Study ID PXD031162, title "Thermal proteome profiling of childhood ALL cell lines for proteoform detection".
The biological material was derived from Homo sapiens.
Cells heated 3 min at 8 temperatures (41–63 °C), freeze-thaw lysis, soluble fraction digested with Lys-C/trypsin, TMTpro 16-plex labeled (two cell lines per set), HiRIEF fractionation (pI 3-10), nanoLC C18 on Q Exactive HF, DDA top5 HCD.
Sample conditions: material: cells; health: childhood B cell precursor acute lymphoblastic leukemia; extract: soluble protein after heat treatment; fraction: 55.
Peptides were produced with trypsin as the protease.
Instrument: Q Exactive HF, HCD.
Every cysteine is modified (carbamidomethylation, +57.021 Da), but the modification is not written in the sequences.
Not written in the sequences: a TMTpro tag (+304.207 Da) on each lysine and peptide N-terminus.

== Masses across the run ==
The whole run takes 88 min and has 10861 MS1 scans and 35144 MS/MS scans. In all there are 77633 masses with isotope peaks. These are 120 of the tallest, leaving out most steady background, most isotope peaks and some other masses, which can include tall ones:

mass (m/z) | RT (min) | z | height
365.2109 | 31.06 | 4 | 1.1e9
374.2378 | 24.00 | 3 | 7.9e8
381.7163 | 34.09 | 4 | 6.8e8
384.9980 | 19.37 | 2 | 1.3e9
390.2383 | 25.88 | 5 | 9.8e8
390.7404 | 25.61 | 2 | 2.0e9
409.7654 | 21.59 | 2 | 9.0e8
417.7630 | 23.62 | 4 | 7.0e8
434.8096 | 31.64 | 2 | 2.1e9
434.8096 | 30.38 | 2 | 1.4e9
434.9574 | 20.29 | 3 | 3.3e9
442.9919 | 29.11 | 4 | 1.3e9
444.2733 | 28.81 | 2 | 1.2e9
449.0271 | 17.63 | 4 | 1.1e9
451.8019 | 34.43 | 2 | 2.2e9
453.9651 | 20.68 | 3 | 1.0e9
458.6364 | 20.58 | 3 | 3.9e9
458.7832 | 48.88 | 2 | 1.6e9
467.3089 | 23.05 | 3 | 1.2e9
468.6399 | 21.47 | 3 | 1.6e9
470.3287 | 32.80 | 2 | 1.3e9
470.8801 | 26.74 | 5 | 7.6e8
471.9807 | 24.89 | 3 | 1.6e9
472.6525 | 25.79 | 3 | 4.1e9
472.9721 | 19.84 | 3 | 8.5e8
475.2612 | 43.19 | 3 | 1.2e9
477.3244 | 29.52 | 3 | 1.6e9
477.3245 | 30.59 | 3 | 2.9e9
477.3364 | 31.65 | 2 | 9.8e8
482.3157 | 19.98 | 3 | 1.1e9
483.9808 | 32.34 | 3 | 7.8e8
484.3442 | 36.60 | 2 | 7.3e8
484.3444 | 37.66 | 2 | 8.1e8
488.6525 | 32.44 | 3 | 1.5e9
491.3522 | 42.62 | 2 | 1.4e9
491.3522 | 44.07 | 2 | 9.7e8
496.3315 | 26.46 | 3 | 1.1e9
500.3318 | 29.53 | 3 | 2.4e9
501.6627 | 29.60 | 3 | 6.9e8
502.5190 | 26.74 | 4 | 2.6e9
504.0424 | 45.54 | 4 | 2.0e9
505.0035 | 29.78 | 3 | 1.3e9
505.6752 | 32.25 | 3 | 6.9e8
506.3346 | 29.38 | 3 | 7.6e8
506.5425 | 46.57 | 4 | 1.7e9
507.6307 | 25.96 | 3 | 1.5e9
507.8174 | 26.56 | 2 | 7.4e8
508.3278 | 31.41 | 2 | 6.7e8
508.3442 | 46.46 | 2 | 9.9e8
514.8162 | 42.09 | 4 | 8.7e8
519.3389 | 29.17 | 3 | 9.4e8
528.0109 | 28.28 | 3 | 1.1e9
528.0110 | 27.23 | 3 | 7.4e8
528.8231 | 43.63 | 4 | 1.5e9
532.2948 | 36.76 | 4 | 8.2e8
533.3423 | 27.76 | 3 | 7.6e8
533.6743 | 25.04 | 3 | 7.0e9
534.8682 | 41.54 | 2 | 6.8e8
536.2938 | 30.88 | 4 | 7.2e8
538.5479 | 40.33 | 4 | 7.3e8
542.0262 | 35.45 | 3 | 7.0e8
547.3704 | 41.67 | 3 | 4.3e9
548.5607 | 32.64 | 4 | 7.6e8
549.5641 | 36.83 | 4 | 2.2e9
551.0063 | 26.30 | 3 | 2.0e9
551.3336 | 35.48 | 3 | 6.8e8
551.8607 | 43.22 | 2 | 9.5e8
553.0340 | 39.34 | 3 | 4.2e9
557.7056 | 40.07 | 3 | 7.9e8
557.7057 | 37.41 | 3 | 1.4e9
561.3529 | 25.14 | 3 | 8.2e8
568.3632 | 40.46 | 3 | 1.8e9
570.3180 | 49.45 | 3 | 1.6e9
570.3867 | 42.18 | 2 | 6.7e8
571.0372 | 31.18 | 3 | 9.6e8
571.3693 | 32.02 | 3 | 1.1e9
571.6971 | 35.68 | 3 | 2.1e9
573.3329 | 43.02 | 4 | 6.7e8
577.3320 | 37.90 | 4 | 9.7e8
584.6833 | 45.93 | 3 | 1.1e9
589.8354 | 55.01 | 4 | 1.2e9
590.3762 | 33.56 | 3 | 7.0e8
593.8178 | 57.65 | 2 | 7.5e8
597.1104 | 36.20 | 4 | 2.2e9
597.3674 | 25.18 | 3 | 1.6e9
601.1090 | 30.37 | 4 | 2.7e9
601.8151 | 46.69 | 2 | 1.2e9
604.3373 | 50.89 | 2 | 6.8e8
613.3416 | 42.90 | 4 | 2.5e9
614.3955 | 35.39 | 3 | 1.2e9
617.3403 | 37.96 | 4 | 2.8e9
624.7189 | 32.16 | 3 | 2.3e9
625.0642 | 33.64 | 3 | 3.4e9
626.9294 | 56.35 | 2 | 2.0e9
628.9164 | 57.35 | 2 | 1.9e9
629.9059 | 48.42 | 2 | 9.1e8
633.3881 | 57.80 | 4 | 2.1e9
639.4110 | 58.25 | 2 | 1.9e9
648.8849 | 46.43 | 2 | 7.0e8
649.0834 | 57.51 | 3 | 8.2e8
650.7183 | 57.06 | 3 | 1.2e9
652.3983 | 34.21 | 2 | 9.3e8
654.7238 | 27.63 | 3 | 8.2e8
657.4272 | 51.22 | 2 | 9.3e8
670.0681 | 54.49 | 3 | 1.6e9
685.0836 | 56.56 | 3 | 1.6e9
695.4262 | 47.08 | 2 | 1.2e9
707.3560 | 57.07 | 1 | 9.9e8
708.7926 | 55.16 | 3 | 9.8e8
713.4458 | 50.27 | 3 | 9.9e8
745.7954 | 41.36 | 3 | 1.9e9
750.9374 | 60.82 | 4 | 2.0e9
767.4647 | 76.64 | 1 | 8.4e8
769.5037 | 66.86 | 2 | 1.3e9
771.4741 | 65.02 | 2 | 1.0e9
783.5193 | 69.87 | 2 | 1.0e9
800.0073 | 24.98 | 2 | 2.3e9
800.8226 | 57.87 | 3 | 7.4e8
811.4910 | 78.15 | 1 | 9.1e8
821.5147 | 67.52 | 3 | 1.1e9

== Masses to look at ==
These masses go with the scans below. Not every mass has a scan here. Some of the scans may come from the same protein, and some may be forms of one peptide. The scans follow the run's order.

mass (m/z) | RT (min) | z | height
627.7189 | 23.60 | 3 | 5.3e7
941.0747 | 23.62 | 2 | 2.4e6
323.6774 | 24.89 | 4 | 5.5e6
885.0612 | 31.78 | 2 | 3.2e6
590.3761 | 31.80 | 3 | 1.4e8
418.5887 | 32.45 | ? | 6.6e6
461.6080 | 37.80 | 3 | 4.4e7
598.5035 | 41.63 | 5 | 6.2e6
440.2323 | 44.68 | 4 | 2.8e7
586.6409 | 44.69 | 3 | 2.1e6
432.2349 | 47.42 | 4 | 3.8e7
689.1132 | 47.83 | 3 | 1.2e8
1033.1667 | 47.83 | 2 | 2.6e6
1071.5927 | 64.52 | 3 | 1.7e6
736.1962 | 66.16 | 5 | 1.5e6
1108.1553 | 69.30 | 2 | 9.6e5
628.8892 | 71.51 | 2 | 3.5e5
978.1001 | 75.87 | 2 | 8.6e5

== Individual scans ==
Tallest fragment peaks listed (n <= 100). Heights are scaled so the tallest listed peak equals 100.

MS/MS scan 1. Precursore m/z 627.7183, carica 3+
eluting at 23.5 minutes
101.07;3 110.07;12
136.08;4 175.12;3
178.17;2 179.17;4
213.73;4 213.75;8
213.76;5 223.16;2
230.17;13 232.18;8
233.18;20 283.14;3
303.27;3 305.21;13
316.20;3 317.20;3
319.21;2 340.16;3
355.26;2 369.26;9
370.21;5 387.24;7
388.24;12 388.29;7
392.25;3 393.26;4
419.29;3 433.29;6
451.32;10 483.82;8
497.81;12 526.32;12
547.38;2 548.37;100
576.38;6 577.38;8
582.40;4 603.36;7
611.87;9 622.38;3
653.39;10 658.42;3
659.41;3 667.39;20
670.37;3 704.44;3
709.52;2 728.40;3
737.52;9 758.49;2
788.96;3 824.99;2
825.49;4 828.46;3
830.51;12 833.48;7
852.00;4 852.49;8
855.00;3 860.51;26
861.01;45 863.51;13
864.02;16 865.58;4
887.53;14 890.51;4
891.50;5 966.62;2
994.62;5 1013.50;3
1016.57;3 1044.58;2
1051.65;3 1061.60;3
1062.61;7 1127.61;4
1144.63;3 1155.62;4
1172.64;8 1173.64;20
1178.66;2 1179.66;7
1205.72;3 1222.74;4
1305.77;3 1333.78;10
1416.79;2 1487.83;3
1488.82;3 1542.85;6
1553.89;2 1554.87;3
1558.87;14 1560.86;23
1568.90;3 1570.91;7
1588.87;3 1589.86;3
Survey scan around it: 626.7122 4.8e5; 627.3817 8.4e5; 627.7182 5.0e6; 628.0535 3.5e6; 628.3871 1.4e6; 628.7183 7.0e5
Match: KQEGPGQPK
Assignment confidence: 99%
Peak assignments:
451.32	y1
548.37	y2
830.51	y5
887.53	y6
1016.57	y7
1144.63	y8
737.52	b1
369.26	b1²⁺
865.58	b2
433.29	b2²⁺
994.62	b3
497.81	b3²⁺
1051.65	b4
526.32	b4²⁺
1205.72	b6
603.36	b6²⁺
1333.78	b7
667.39	b7²⁺
658.42	y3-H2O
659.41	y3-NH3
1127.61	y8-NH3
709.52	a1
966.62	a3
1305.77	a7
283.14	PGQ internal
340.16	GPGQ internal
101.07	immonium Q
305.21	cleaved tag

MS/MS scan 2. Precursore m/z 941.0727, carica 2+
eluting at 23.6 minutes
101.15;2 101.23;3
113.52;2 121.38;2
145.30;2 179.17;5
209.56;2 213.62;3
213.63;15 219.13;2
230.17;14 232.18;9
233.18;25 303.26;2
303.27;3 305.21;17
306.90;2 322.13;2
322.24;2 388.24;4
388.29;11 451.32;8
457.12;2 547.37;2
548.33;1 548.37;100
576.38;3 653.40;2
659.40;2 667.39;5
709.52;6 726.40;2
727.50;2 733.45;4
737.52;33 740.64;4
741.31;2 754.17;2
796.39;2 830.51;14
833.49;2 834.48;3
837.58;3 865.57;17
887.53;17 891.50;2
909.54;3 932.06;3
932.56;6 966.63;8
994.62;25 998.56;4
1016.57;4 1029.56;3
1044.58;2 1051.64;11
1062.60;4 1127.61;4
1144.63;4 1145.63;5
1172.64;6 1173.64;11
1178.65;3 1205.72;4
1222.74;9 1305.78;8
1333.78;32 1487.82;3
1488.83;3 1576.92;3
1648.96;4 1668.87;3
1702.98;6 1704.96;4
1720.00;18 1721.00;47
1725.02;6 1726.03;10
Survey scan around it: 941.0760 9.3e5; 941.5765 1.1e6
The same neutral mass as scan 1, in a different charge state and at about the same time. Recurring here: scan 1's b7, b7²⁺, y1, y2, y5, y6, y7 and y8.
Match: KQEGPGQPK
Assignment confidence: 99%
Peak assignments:
451.32	y1
548.37	y2
733.45	y4
830.51	y5
887.53	y6
1016.57	y7
1144.63	y8
737.52	b1
865.57	b2
994.62	b3
1051.64	b4
1205.72	b6
1333.78	b7
667.39	b7²⁺
659.40	y3-NH3
998.56	y7-H2O
1127.61	y8-NH3
709.52	a1
837.58	a2
966.63	a3
1305.78	a7
932.06	precursor-H2O²⁺
932.56	precursor-NH3²⁺
305.21	cleaved tag
1145.63	y8+i

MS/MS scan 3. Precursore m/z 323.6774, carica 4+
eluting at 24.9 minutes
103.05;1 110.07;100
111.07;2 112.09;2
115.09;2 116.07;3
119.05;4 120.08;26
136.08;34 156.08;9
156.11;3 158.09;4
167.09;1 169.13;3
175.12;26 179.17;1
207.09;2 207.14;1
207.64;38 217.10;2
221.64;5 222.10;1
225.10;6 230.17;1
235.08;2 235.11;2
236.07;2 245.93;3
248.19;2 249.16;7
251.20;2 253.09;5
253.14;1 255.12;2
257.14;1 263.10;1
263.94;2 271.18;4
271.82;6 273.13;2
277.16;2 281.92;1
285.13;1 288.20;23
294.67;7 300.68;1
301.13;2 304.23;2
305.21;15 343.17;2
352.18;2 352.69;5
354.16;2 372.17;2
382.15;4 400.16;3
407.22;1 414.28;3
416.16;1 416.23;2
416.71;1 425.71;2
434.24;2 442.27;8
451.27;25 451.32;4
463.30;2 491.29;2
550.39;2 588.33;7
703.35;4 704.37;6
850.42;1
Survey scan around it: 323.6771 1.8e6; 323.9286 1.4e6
Match: HFDHYIR
Assignment confidence: 99%
Peak assignments:
175.12	y1
288.20	y2
451.27	y3
588.33	y4
294.67	y4²⁺
703.35	y5
352.18	y5²⁺
850.42	y6
425.71	y6²⁺
442.27	b1
221.64	b1²⁺
704.37	b3
352.69	b3²⁺
158.09	y1-NH3
271.18	y2-NH3
434.24	y3-NH3
343.17	y5-H2O²⁺
416.71	y6-H2O²⁺
414.28	a1
225.10	DH-CO internal
235.11	FD-CO internal
249.16	YI-CO internal
253.09	DH internal
263.10	FD internal
273.13	HY-CO internal
277.16	YI internal
301.13	HY internal
400.16	FDH internal
416.16	DHY internal
110.07	immonium H
112.09	immonium R-NH3
120.08	immonium F
136.08	immonium Y
305.21	cleaved tag

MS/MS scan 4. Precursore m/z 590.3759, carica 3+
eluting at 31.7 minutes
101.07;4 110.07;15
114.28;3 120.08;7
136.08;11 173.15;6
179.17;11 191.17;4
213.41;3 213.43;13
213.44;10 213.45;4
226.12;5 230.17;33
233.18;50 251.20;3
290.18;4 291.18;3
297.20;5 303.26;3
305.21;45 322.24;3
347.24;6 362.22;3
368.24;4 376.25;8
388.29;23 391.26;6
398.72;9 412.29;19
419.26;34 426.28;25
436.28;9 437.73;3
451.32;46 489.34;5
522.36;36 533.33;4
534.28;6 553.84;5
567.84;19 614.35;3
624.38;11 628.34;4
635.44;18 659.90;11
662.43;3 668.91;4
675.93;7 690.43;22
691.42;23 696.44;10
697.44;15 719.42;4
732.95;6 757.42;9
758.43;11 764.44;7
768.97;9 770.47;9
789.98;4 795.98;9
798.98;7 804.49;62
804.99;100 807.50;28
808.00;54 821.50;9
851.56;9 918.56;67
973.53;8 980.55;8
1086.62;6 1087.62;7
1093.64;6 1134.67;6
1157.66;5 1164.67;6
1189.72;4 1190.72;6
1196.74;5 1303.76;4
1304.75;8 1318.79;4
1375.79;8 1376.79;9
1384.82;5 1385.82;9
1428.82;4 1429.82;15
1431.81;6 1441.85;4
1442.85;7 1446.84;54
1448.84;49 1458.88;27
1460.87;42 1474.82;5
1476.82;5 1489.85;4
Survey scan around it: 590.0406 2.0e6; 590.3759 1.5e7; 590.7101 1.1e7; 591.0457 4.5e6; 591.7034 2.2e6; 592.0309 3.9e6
Match: NKPGEIAK
Assignment confidence: 99%
Peak assignments:
451.32	y1
522.36	y2
635.44	y3
821.50	y5
918.56	y6
675.93	y7²⁺
419.26	b1
851.56	b2
426.28	b2²⁺
1134.67	b5
567.84	b5²⁺
624.38	b6²⁺
1318.79	b7
659.90	b7²⁺
391.26	a1
305.21	cleaved tag

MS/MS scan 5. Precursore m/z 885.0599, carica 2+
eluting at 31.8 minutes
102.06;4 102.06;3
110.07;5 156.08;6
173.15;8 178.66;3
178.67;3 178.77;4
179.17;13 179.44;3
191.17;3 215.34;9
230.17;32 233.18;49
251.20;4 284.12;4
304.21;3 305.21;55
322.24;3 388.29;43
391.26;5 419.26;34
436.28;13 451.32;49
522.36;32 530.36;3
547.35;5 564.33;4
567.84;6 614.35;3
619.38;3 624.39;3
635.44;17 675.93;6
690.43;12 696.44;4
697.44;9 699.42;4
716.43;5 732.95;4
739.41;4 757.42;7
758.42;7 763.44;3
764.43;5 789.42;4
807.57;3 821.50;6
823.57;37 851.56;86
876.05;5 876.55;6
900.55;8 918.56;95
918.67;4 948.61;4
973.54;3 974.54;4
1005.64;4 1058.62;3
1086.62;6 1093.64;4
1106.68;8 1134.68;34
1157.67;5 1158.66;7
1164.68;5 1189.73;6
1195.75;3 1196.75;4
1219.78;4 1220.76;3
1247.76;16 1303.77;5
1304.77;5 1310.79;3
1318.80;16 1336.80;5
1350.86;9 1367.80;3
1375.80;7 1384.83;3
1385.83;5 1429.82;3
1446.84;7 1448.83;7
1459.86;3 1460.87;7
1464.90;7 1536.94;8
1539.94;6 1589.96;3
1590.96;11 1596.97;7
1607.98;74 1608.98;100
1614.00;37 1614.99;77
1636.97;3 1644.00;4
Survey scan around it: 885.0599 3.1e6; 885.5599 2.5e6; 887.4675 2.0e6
The same neutral mass as scan 4, at another charge and at about the same time. The peaks in common include that scan's b6²⁺, b7, y1, y2, y3, y5, y6 and y7²⁺.
Match: NKPGEIAK
Assignment confidence: 99%
Peak assignments:
451.32	y1
522.36	y2
635.44	y3
821.50	y5
918.56	y6
1350.86	y7
675.93	y7²⁺
419.26	b1
851.56	b2
948.61	b3
1005.64	b4
1134.68	b5
567.84	b5²⁺
1247.76	b6
624.39	b6²⁺
1318.80	b7
900.55	y6-H2O
391.26	a1
823.57	a2
1106.68	a5
876.05	precursor-H2O²⁺
876.55	precursor-NH3²⁺
284.12	PGE internal
716.43	KPGE internal
305.21	cleaved tag

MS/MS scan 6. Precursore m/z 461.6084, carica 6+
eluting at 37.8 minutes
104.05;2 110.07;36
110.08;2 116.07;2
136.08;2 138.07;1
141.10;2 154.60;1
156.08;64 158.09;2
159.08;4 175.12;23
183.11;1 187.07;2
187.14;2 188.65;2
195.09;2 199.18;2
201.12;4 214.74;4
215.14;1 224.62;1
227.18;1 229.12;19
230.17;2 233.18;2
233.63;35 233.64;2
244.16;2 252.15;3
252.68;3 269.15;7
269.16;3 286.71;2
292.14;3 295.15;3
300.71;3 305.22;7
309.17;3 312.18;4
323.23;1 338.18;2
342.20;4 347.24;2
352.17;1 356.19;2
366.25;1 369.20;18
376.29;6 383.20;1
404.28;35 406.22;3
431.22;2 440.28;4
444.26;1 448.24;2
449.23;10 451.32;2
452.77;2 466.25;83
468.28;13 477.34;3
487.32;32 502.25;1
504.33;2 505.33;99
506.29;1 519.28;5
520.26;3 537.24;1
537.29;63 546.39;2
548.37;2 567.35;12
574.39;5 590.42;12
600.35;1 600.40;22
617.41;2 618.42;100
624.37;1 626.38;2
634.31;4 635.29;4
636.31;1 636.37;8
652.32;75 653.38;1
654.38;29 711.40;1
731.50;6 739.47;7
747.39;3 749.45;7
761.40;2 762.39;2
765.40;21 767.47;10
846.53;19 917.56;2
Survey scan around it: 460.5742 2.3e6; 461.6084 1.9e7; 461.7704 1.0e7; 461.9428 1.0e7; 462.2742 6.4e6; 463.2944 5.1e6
Match: LLPGLAGGPGPEVQVPPSRVAPHGR as its M+2 isotope
Assignment confidence: 40%
Other contenders: another sequence or form (60%)
Peak assignments:
175.12	y1
369.20	y3
466.25	y4
233.63	y4²⁺
537.29	y5
269.15	y5²⁺
158.09	y1-NH3
352.17	y3-NH3
448.24	y4-H2O
449.23	y4-NH3
520.26	y5-NH3
292.14	PHG internal
110.07	immonium H
305.22	cleaved tag

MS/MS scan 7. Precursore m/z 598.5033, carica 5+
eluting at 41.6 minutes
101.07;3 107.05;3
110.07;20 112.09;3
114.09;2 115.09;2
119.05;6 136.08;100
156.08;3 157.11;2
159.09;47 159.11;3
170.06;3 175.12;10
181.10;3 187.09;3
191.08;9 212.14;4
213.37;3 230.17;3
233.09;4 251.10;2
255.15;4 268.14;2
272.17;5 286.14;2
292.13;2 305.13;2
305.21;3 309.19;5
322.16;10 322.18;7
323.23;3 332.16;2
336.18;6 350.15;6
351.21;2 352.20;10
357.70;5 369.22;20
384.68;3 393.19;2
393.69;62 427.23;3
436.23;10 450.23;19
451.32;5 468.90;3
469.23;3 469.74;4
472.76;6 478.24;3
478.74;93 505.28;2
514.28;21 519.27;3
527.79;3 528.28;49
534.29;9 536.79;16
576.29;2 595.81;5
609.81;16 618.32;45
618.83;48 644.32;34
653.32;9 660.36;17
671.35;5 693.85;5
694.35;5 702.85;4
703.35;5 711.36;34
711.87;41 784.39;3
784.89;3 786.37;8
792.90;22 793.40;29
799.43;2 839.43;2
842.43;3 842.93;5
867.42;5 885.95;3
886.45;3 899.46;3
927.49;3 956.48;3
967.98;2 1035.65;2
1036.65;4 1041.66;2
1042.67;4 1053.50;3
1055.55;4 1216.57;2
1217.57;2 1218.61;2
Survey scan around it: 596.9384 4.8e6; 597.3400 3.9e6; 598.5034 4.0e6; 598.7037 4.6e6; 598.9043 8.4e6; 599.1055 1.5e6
Match: NDHDIGVYSVYWYQQRPGHPPR
Assignment confidence: 99%
Peak assignments:
175.12	y1
272.17	y2
369.22	y3
660.36	y6
472.76	y8²⁺
536.79	y9²⁺
618.32	y10²⁺
711.36	y11²⁺
792.90	y12²⁺
842.43	y13²⁺
885.95	y14²⁺
534.29	b2
671.35	b3
336.18	b3²⁺
786.37	b4
393.69	b4²⁺
899.46	b5
450.23	b5²⁺
956.48	b6
478.74	b6²⁺
1055.55	b7
528.28	b7²⁺
1218.61	b8
609.81	b8²⁺
653.32	b9²⁺
702.85	b10²⁺
784.39	b11²⁺
157.11	y1-H2O
255.15	y2-NH3
351.21	y3-H2O
352.20	y3-NH3
799.43	y7-NH3
927.49	y8-NH3
384.68	b4-H2O²⁺
469.74	b6-H2O²⁺
519.27	b7-H2O²⁺
644.32	b9-H2O²⁺
693.85	b10-H2O²⁺
233.09	YS-H2O internal
251.10	YS internal
286.14	DIG internal
292.13	YQ internal
322.16	YW-CO internal
350.15	YW internal
576.29	YQQR internal
101.07	immonium Q
110.07	immonium H
112.09	immonium R-NH3
136.08	immonium Y
159.09	immonium W
305.21	cleaved tag
618.83	y10²⁺+i
694.35	b10-H2O²⁺+i
703.35	b10²⁺+i
711.87	y11²⁺+i
784.89	b11²⁺+i
793.40	y12²⁺+i
842.93	y13²⁺+i
886.45	y14²⁺+i

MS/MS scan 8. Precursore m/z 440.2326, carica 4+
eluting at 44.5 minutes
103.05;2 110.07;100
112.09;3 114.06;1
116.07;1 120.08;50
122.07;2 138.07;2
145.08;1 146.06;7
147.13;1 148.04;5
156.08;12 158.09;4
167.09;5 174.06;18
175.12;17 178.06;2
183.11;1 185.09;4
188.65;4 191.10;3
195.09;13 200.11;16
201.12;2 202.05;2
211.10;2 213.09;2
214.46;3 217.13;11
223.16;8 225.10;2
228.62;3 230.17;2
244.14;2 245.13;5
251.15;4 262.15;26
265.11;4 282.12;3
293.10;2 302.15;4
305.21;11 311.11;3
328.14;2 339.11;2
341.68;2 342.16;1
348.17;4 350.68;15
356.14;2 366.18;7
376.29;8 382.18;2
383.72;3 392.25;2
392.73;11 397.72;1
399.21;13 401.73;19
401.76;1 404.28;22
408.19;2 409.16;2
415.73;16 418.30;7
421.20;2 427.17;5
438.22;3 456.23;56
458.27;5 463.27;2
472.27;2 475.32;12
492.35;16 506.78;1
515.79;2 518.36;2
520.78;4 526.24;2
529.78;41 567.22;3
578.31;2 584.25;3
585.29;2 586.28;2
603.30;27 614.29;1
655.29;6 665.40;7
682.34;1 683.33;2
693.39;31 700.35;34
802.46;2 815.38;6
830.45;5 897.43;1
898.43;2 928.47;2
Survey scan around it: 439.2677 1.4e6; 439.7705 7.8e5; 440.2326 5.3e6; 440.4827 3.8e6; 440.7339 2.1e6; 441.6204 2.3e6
Match: VAW(diox)HIDPFGHSR
Assignment confidence: 90%
Peak assignments:
175.12	y1
262.15	y2
399.21	y3
200.11	y3²⁺
456.23	y4
228.62	y4²⁺
603.30	y5
302.15	y5²⁺
700.35	y6
350.68	y6²⁺
815.38	y7
408.19	y7²⁺
928.47	y8
404.28	b1
475.32	b2
693.39	b3
830.45	b4
415.73	b4²⁺
472.27	b5²⁺
529.78	b6²⁺
578.31	b7²⁺
158.09	y1-NH3
244.14	y2-H2O
245.13	y2-NH3
382.18	y3-NH3
191.10	y3-H2O²⁺
438.22	y4-H2O
585.29	y5-H2O
586.28	y5-NH3
682.34	y6-H2O
683.33	y6-NH3
341.68	y6-H2O²⁺
463.27	b5-H2O²⁺
520.78	b6-H2O²⁺
376.29	a1
665.40	a3
802.46	a4
167.09	GH-CO internal
185.09	DP-CO internal
195.09	GH internal
213.09	DP internal
223.16	HI-CO internal
225.10	HS internal
251.15	HI internal
282.12	GHS internal
328.14	W(diox)H-CO internal
342.16	FGH internal
356.14	W(diox)H internal
366.18	HID internal
427.17	AW(diox)H internal
526.24	PFGHS internal
584.25	W(diox)HID internal
110.07	immonium H
112.09	immonium R-NH3
120.08	immonium F
305.21	cleaved tag

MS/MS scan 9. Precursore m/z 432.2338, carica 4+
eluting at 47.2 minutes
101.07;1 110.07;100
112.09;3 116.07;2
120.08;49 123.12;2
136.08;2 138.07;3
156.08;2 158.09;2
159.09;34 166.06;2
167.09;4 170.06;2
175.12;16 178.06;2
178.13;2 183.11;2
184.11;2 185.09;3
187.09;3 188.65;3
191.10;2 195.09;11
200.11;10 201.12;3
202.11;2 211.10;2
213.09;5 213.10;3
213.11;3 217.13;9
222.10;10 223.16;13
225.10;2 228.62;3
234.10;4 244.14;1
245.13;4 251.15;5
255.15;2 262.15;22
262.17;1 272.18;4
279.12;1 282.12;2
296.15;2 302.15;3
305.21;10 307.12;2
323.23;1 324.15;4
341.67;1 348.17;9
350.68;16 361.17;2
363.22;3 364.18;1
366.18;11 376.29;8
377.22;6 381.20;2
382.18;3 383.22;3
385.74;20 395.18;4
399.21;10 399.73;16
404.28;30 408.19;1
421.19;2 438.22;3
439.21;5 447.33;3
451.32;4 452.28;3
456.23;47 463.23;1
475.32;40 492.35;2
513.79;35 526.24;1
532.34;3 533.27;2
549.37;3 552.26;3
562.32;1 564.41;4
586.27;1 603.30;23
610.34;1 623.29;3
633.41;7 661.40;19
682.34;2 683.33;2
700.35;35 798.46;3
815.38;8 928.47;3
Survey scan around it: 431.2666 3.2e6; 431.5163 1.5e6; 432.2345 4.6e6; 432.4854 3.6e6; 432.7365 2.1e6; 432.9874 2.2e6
Compared with scan 8, this peptide measures about 32.00 Da lighter. Recurring here: that scan's y4²⁺, y5, y5²⁺, y6, y6²⁺, y7, y7²⁺ and y8. Moved by the same mass, divided by the ion's charge: scan 8's b3 to 661.40, b4 to 798.46, b4²⁺ to 399.73, b6²⁺ to 513.79, b7²⁺ to 562.32.
Match: VAWHIDPFGHSR
Assignment confidence: 99%
Peak assignments:
175.12	y1
262.15	y2
399.21	y3
200.11	y3²⁺
456.23	y4
228.62	y4²⁺
603.30	y5
302.15	y5²⁺
700.35	y6
350.68	y6²⁺
815.38	y7
408.19	y7²⁺
928.47	y8
533.27	y9²⁺
404.28	b1
475.32	b2
661.40	b3
798.46	b4
399.73	b4²⁺
513.79	b6²⁺
562.32	b7²⁺
158.09	y1-NH3
244.14	y2-H2O
245.13	y2-NH3
381.20	y3-H2O
382.18	y3-NH3
191.10	y3-H2O²⁺
438.22	y4-H2O
439.21	y4-NH3
586.27	y5-NH3
682.34	y6-H2O
341.67	y6-H2O²⁺
376.29	a1
447.33	a2
633.41	a3
167.09	GH-CO internal
185.09	DP-CO internal
195.09	GH internal
213.09	DP internal
223.16	HI-CO internal
225.10	HS internal
251.15	HI internal
282.12	GHS internal
296.15	WH-CO internal
324.15	WH internal
366.18	HID internal
395.18	AWH internal
463.23	HIDP internal
526.24	PFGHS internal
552.26	WHID internal
110.07	immonium H
112.09	immonium R-NH3
120.08	immonium F
159.09	immonium W
305.21	cleaved tag

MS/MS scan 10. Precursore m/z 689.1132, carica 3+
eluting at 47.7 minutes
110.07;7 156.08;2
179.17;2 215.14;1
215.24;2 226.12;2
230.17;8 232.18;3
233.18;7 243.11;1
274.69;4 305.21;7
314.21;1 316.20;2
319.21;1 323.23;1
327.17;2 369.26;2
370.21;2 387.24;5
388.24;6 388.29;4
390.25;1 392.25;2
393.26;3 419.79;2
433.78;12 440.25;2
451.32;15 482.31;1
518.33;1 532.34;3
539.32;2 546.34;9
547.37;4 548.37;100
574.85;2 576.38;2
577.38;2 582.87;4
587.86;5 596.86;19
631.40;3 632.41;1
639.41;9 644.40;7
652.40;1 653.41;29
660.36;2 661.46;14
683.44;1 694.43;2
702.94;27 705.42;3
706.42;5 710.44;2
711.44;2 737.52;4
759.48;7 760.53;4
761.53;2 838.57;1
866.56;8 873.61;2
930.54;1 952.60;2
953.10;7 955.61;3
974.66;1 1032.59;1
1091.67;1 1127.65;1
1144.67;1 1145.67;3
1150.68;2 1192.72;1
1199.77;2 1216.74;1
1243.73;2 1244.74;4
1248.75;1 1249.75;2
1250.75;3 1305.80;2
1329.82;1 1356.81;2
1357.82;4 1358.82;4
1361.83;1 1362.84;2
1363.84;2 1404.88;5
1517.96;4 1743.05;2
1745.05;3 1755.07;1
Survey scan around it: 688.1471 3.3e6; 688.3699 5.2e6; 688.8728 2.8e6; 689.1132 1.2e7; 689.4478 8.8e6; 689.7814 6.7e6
Match: KEPQTLVIPK
Assignment confidence: 99%
Peak assignments:
451.32	y1
548.37	y2
274.69	y2²⁺
661.46	y3
760.53	y4
873.61	y5
974.66	y6
1199.77	y8
737.52	b1
369.26	b1²⁺
866.56	b2
433.78	b2²⁺
482.31	b3²⁺
1091.67	b4
546.34	b4²⁺
1192.72	b5
596.86	b5²⁺
1305.80	b6
653.41	b6²⁺
1404.88	b7
702.94	b7²⁺
1517.96	b8
759.48	b8²⁺
587.86	b5-H2O²⁺
644.40	b6-H2O²⁺
694.43	b7-NH3²⁺
838.57	a2
683.44	precursor-NH3³⁺
215.14	TL internal
226.12	PQ internal
314.21	TLV internal
327.17	PQT internal
440.25	PQTL internal
539.32	PQTLV internal
652.40	PQTLVI internal
305.21	cleaved tag

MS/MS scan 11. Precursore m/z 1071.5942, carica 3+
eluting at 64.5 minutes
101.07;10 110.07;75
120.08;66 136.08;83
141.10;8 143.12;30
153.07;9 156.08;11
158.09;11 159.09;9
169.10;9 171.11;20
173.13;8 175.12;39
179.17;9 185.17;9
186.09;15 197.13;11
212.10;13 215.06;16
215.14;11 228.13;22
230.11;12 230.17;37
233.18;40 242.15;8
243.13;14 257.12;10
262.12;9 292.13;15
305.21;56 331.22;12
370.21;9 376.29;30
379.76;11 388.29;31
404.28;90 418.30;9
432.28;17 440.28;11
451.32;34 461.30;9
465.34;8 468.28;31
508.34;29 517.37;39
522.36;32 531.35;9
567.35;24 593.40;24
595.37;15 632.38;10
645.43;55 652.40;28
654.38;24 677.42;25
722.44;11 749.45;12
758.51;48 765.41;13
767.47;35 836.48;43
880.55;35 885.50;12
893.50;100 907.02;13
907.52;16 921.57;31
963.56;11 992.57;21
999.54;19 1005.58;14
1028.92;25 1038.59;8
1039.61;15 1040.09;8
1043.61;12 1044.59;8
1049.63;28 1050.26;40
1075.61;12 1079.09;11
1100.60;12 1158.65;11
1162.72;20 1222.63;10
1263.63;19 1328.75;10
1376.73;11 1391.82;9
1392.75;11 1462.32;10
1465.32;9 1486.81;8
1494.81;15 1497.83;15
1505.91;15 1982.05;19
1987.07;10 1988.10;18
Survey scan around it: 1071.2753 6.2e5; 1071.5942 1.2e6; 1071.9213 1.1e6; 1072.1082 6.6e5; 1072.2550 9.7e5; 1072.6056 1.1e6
Match: none found

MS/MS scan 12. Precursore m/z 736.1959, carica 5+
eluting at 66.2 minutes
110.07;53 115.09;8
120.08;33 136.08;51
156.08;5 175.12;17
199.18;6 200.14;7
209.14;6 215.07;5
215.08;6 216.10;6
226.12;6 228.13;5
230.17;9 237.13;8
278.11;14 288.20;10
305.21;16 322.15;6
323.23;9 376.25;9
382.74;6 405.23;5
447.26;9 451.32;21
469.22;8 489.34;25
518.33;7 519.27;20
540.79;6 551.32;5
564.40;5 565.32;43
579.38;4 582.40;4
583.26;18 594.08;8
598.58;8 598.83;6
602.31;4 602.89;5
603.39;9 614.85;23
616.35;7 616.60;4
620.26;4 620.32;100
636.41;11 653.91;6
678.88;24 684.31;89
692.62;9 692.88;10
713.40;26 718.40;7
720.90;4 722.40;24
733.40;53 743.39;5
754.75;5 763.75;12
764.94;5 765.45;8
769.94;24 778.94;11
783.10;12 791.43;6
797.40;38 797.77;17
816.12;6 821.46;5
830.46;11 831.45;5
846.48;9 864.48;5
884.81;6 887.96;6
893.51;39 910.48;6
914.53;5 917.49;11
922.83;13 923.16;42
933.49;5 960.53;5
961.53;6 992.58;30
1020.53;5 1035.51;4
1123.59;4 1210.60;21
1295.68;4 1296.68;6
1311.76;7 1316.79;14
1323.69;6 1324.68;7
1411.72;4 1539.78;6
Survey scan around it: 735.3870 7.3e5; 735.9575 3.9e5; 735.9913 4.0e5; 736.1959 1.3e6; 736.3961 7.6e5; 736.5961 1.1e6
Match: AIFQEVHVQSLPQVDRHTVYNIITNFM(ox)R as its M+1 isotope
Assignment confidence: 95%
Peak assignments:
175.12	y1
322.15	y2
469.22	y3
583.26	y4
684.31	y5
797.40	y6
910.48	y7
376.25	b1
489.34	b2
636.41	b3
893.51	b5
992.58	b6
565.32	b7²⁺
614.85	b8²⁺
678.88	b9²⁺
722.40	b10²⁺
778.94	b11²⁺
763.75	b17³⁺
830.46	b19³⁺
884.81	b20³⁺
922.83	b21³⁺
960.53	b22³⁺
405.23	y3-CH4SO
519.27	y4-CH4SO
620.32	y5-CH4SO
733.40	y6-CH4SO
846.48	y7-CH4SO
1123.59	y9-CH4SO
713.40	b10-H2O²⁺
769.94	b11-H2O²⁺
200.14	VQ-CO internal
209.14	VH-CO internal
216.10	QS internal
226.12	PQ internal
228.13	VQ internal
237.13	VH internal
278.11	YN internal
110.07	immonium H
120.08	immonium F
136.08	immonium Y
305.21	cleaved tag
923.16	b21³⁺+i

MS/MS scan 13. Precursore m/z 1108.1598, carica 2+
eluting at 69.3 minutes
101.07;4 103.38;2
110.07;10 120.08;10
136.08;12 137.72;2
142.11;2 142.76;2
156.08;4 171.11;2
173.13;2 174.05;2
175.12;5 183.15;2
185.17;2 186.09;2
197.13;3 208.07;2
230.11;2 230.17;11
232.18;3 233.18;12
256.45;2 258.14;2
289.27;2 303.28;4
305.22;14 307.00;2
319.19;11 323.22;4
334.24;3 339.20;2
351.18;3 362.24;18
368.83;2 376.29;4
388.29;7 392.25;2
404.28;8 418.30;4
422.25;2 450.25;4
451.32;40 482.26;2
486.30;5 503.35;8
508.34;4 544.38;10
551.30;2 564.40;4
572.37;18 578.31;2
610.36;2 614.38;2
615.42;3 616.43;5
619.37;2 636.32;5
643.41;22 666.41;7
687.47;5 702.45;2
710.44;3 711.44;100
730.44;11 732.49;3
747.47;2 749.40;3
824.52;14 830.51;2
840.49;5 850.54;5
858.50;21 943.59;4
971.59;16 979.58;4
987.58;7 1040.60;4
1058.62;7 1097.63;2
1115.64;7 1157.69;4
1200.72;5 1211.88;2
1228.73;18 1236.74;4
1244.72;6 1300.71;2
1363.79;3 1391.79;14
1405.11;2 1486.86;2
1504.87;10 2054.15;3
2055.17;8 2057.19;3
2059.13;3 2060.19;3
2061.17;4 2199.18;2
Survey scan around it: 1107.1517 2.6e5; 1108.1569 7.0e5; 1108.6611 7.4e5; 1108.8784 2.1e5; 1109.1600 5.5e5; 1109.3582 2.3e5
Match: GPLASQISGLYLPYK
Assignment confidence: 99%
Peak assignments:
451.32	y1
614.38	y2
711.44	y3
824.52	y4
987.58	y5
1157.69	y7
1244.72	y8
362.24	b1
572.37	b3
643.41	b4
730.44	b5
858.50	b6
971.59	b7
1058.62	b8
1115.64	b9
1228.73	b10
1391.79	b11
1504.87	b12
840.49	b6-H2O
1040.60	b8-H2O
1097.63	b9-H2O
1486.86	b12-H2O
334.24	a1
544.38	a3
615.42	a4
702.45	a5
830.51	a6
943.59	a7
1200.72	a10
1363.79	a11
171.11	GL internal
258.14	ISG internal
610.36	PLASQI internal
101.07	immonium Q
136.08	immonium Y
305.22	cleaved tag

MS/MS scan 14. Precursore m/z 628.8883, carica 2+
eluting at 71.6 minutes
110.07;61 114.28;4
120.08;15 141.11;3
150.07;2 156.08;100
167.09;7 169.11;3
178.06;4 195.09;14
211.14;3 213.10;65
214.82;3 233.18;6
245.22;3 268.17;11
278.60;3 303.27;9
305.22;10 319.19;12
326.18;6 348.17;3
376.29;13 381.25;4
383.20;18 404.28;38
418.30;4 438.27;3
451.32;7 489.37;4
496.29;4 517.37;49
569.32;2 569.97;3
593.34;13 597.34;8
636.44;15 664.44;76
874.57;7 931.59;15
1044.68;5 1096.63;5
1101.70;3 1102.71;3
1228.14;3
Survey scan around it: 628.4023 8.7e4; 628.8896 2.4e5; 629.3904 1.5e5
Match: VLFPLGLGH
Assignment confidence: 99%
Peak assignments:
156.08	y1
213.10	y2
326.18	y3
383.20	y4
496.29	y5
593.34	y6
404.28	b1
517.37	b2
664.44	b3
874.57	b5
931.59	b6
1044.68	b7
1101.70	b8
195.09	y2-H2O
376.29	a1
489.37	a2
636.44	a3
211.14	PL internal
268.17	PLG internal
381.25	PLGL internal
438.27	PLGLG internal
110.07	immonium H
120.08	immonium F
305.22	cleaved tag
1102.71	b8+i

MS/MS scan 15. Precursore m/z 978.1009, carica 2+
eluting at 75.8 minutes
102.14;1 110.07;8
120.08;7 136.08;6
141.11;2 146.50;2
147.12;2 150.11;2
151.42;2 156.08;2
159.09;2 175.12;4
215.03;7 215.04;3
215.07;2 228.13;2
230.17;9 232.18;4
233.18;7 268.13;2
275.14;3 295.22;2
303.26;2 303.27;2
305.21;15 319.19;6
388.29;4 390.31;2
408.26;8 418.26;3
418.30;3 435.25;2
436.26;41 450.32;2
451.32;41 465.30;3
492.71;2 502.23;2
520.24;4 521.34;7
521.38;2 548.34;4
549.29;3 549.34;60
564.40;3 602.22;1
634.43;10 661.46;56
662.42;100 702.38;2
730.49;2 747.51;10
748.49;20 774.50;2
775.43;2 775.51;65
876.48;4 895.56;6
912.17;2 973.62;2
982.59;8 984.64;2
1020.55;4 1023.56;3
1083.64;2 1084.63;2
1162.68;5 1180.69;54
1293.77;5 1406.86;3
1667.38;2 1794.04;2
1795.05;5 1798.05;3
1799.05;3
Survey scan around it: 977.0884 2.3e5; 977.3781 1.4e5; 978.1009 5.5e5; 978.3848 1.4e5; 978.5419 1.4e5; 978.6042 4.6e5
Match: MLLIPTSFSPLK
Assignment confidence: 99%
Peak assignments:
451.32	y1
564.40	y2
661.46	y3
748.49	y4
895.56	y5
982.59	y6
1083.64	y7
1180.69	y8
1293.77	y9
1406.86	y10
436.26	b1
549.34	b2
662.42	b3
775.51	b4
973.62	b6
730.49	y4-H2O
1162.68	y8-H2O
408.26	a1
521.34	a2
634.43	a3
747.51	a4
520.24	PTSFS internal
120.08	immonium F
305.21	cleaved tag

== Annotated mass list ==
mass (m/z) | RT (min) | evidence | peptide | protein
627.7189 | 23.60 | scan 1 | KQEGPGQPK | PRKRIP1
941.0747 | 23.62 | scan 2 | KQEGPGQPK | PRKRIP1
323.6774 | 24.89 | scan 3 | HFDHYIR | KYAT1
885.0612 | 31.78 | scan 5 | NKPGEIAK | VRK1
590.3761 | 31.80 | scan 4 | NKPGEIAK | VRK1
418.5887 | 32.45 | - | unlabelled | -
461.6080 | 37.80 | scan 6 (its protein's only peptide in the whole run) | LLPGLAGGPGPEVQVPPSRVAPHGR as its M+2 isotope (only a guess) | TTC19, if the peptide is right (rests on one peptide)
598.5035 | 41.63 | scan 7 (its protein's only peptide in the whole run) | NDHDIGVYSVYWYQQRPGHPPR | VPREB1 (rests on one peptide)
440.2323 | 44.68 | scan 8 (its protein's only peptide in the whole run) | VAW(diox)HIDPFGHSR | MAN2B1 (rests on one peptide)
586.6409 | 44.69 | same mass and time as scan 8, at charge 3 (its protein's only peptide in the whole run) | VAW(diox)HIDPFGHSR | MAN2B1 (rests on one peptide)
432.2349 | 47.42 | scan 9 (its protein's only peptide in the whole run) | VAWHIDPFGHSR | MAN2B1 (rests on one peptide)
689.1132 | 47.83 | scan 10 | KEPQTLVIPK | PRKRIP1
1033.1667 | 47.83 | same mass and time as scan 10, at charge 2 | KEPQTLVIPK | PRKRIP1
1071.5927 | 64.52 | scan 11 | unlabelled | -
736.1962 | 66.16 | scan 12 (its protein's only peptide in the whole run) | AIFQEVHVQSLPQVDRHTVYNIITNFM(ox)R as its M+1 isotope | MMS19 (rests on one peptide)
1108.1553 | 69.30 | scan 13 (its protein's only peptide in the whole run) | GPLASQISGLYLPYK | NT5E (rests on one peptide)
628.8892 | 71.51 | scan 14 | VLFPLGLGH | COQ6
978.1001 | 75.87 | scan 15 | MLLIPTSFSPLK | NIPSNAP3A

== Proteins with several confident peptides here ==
- Scans 1, 2 and 10: 2 peptides of PRKR-interacting protein 1 (PRKRIP1, Q9H875). These scans cover residues 16-25 and 150-158 of its 184 residues.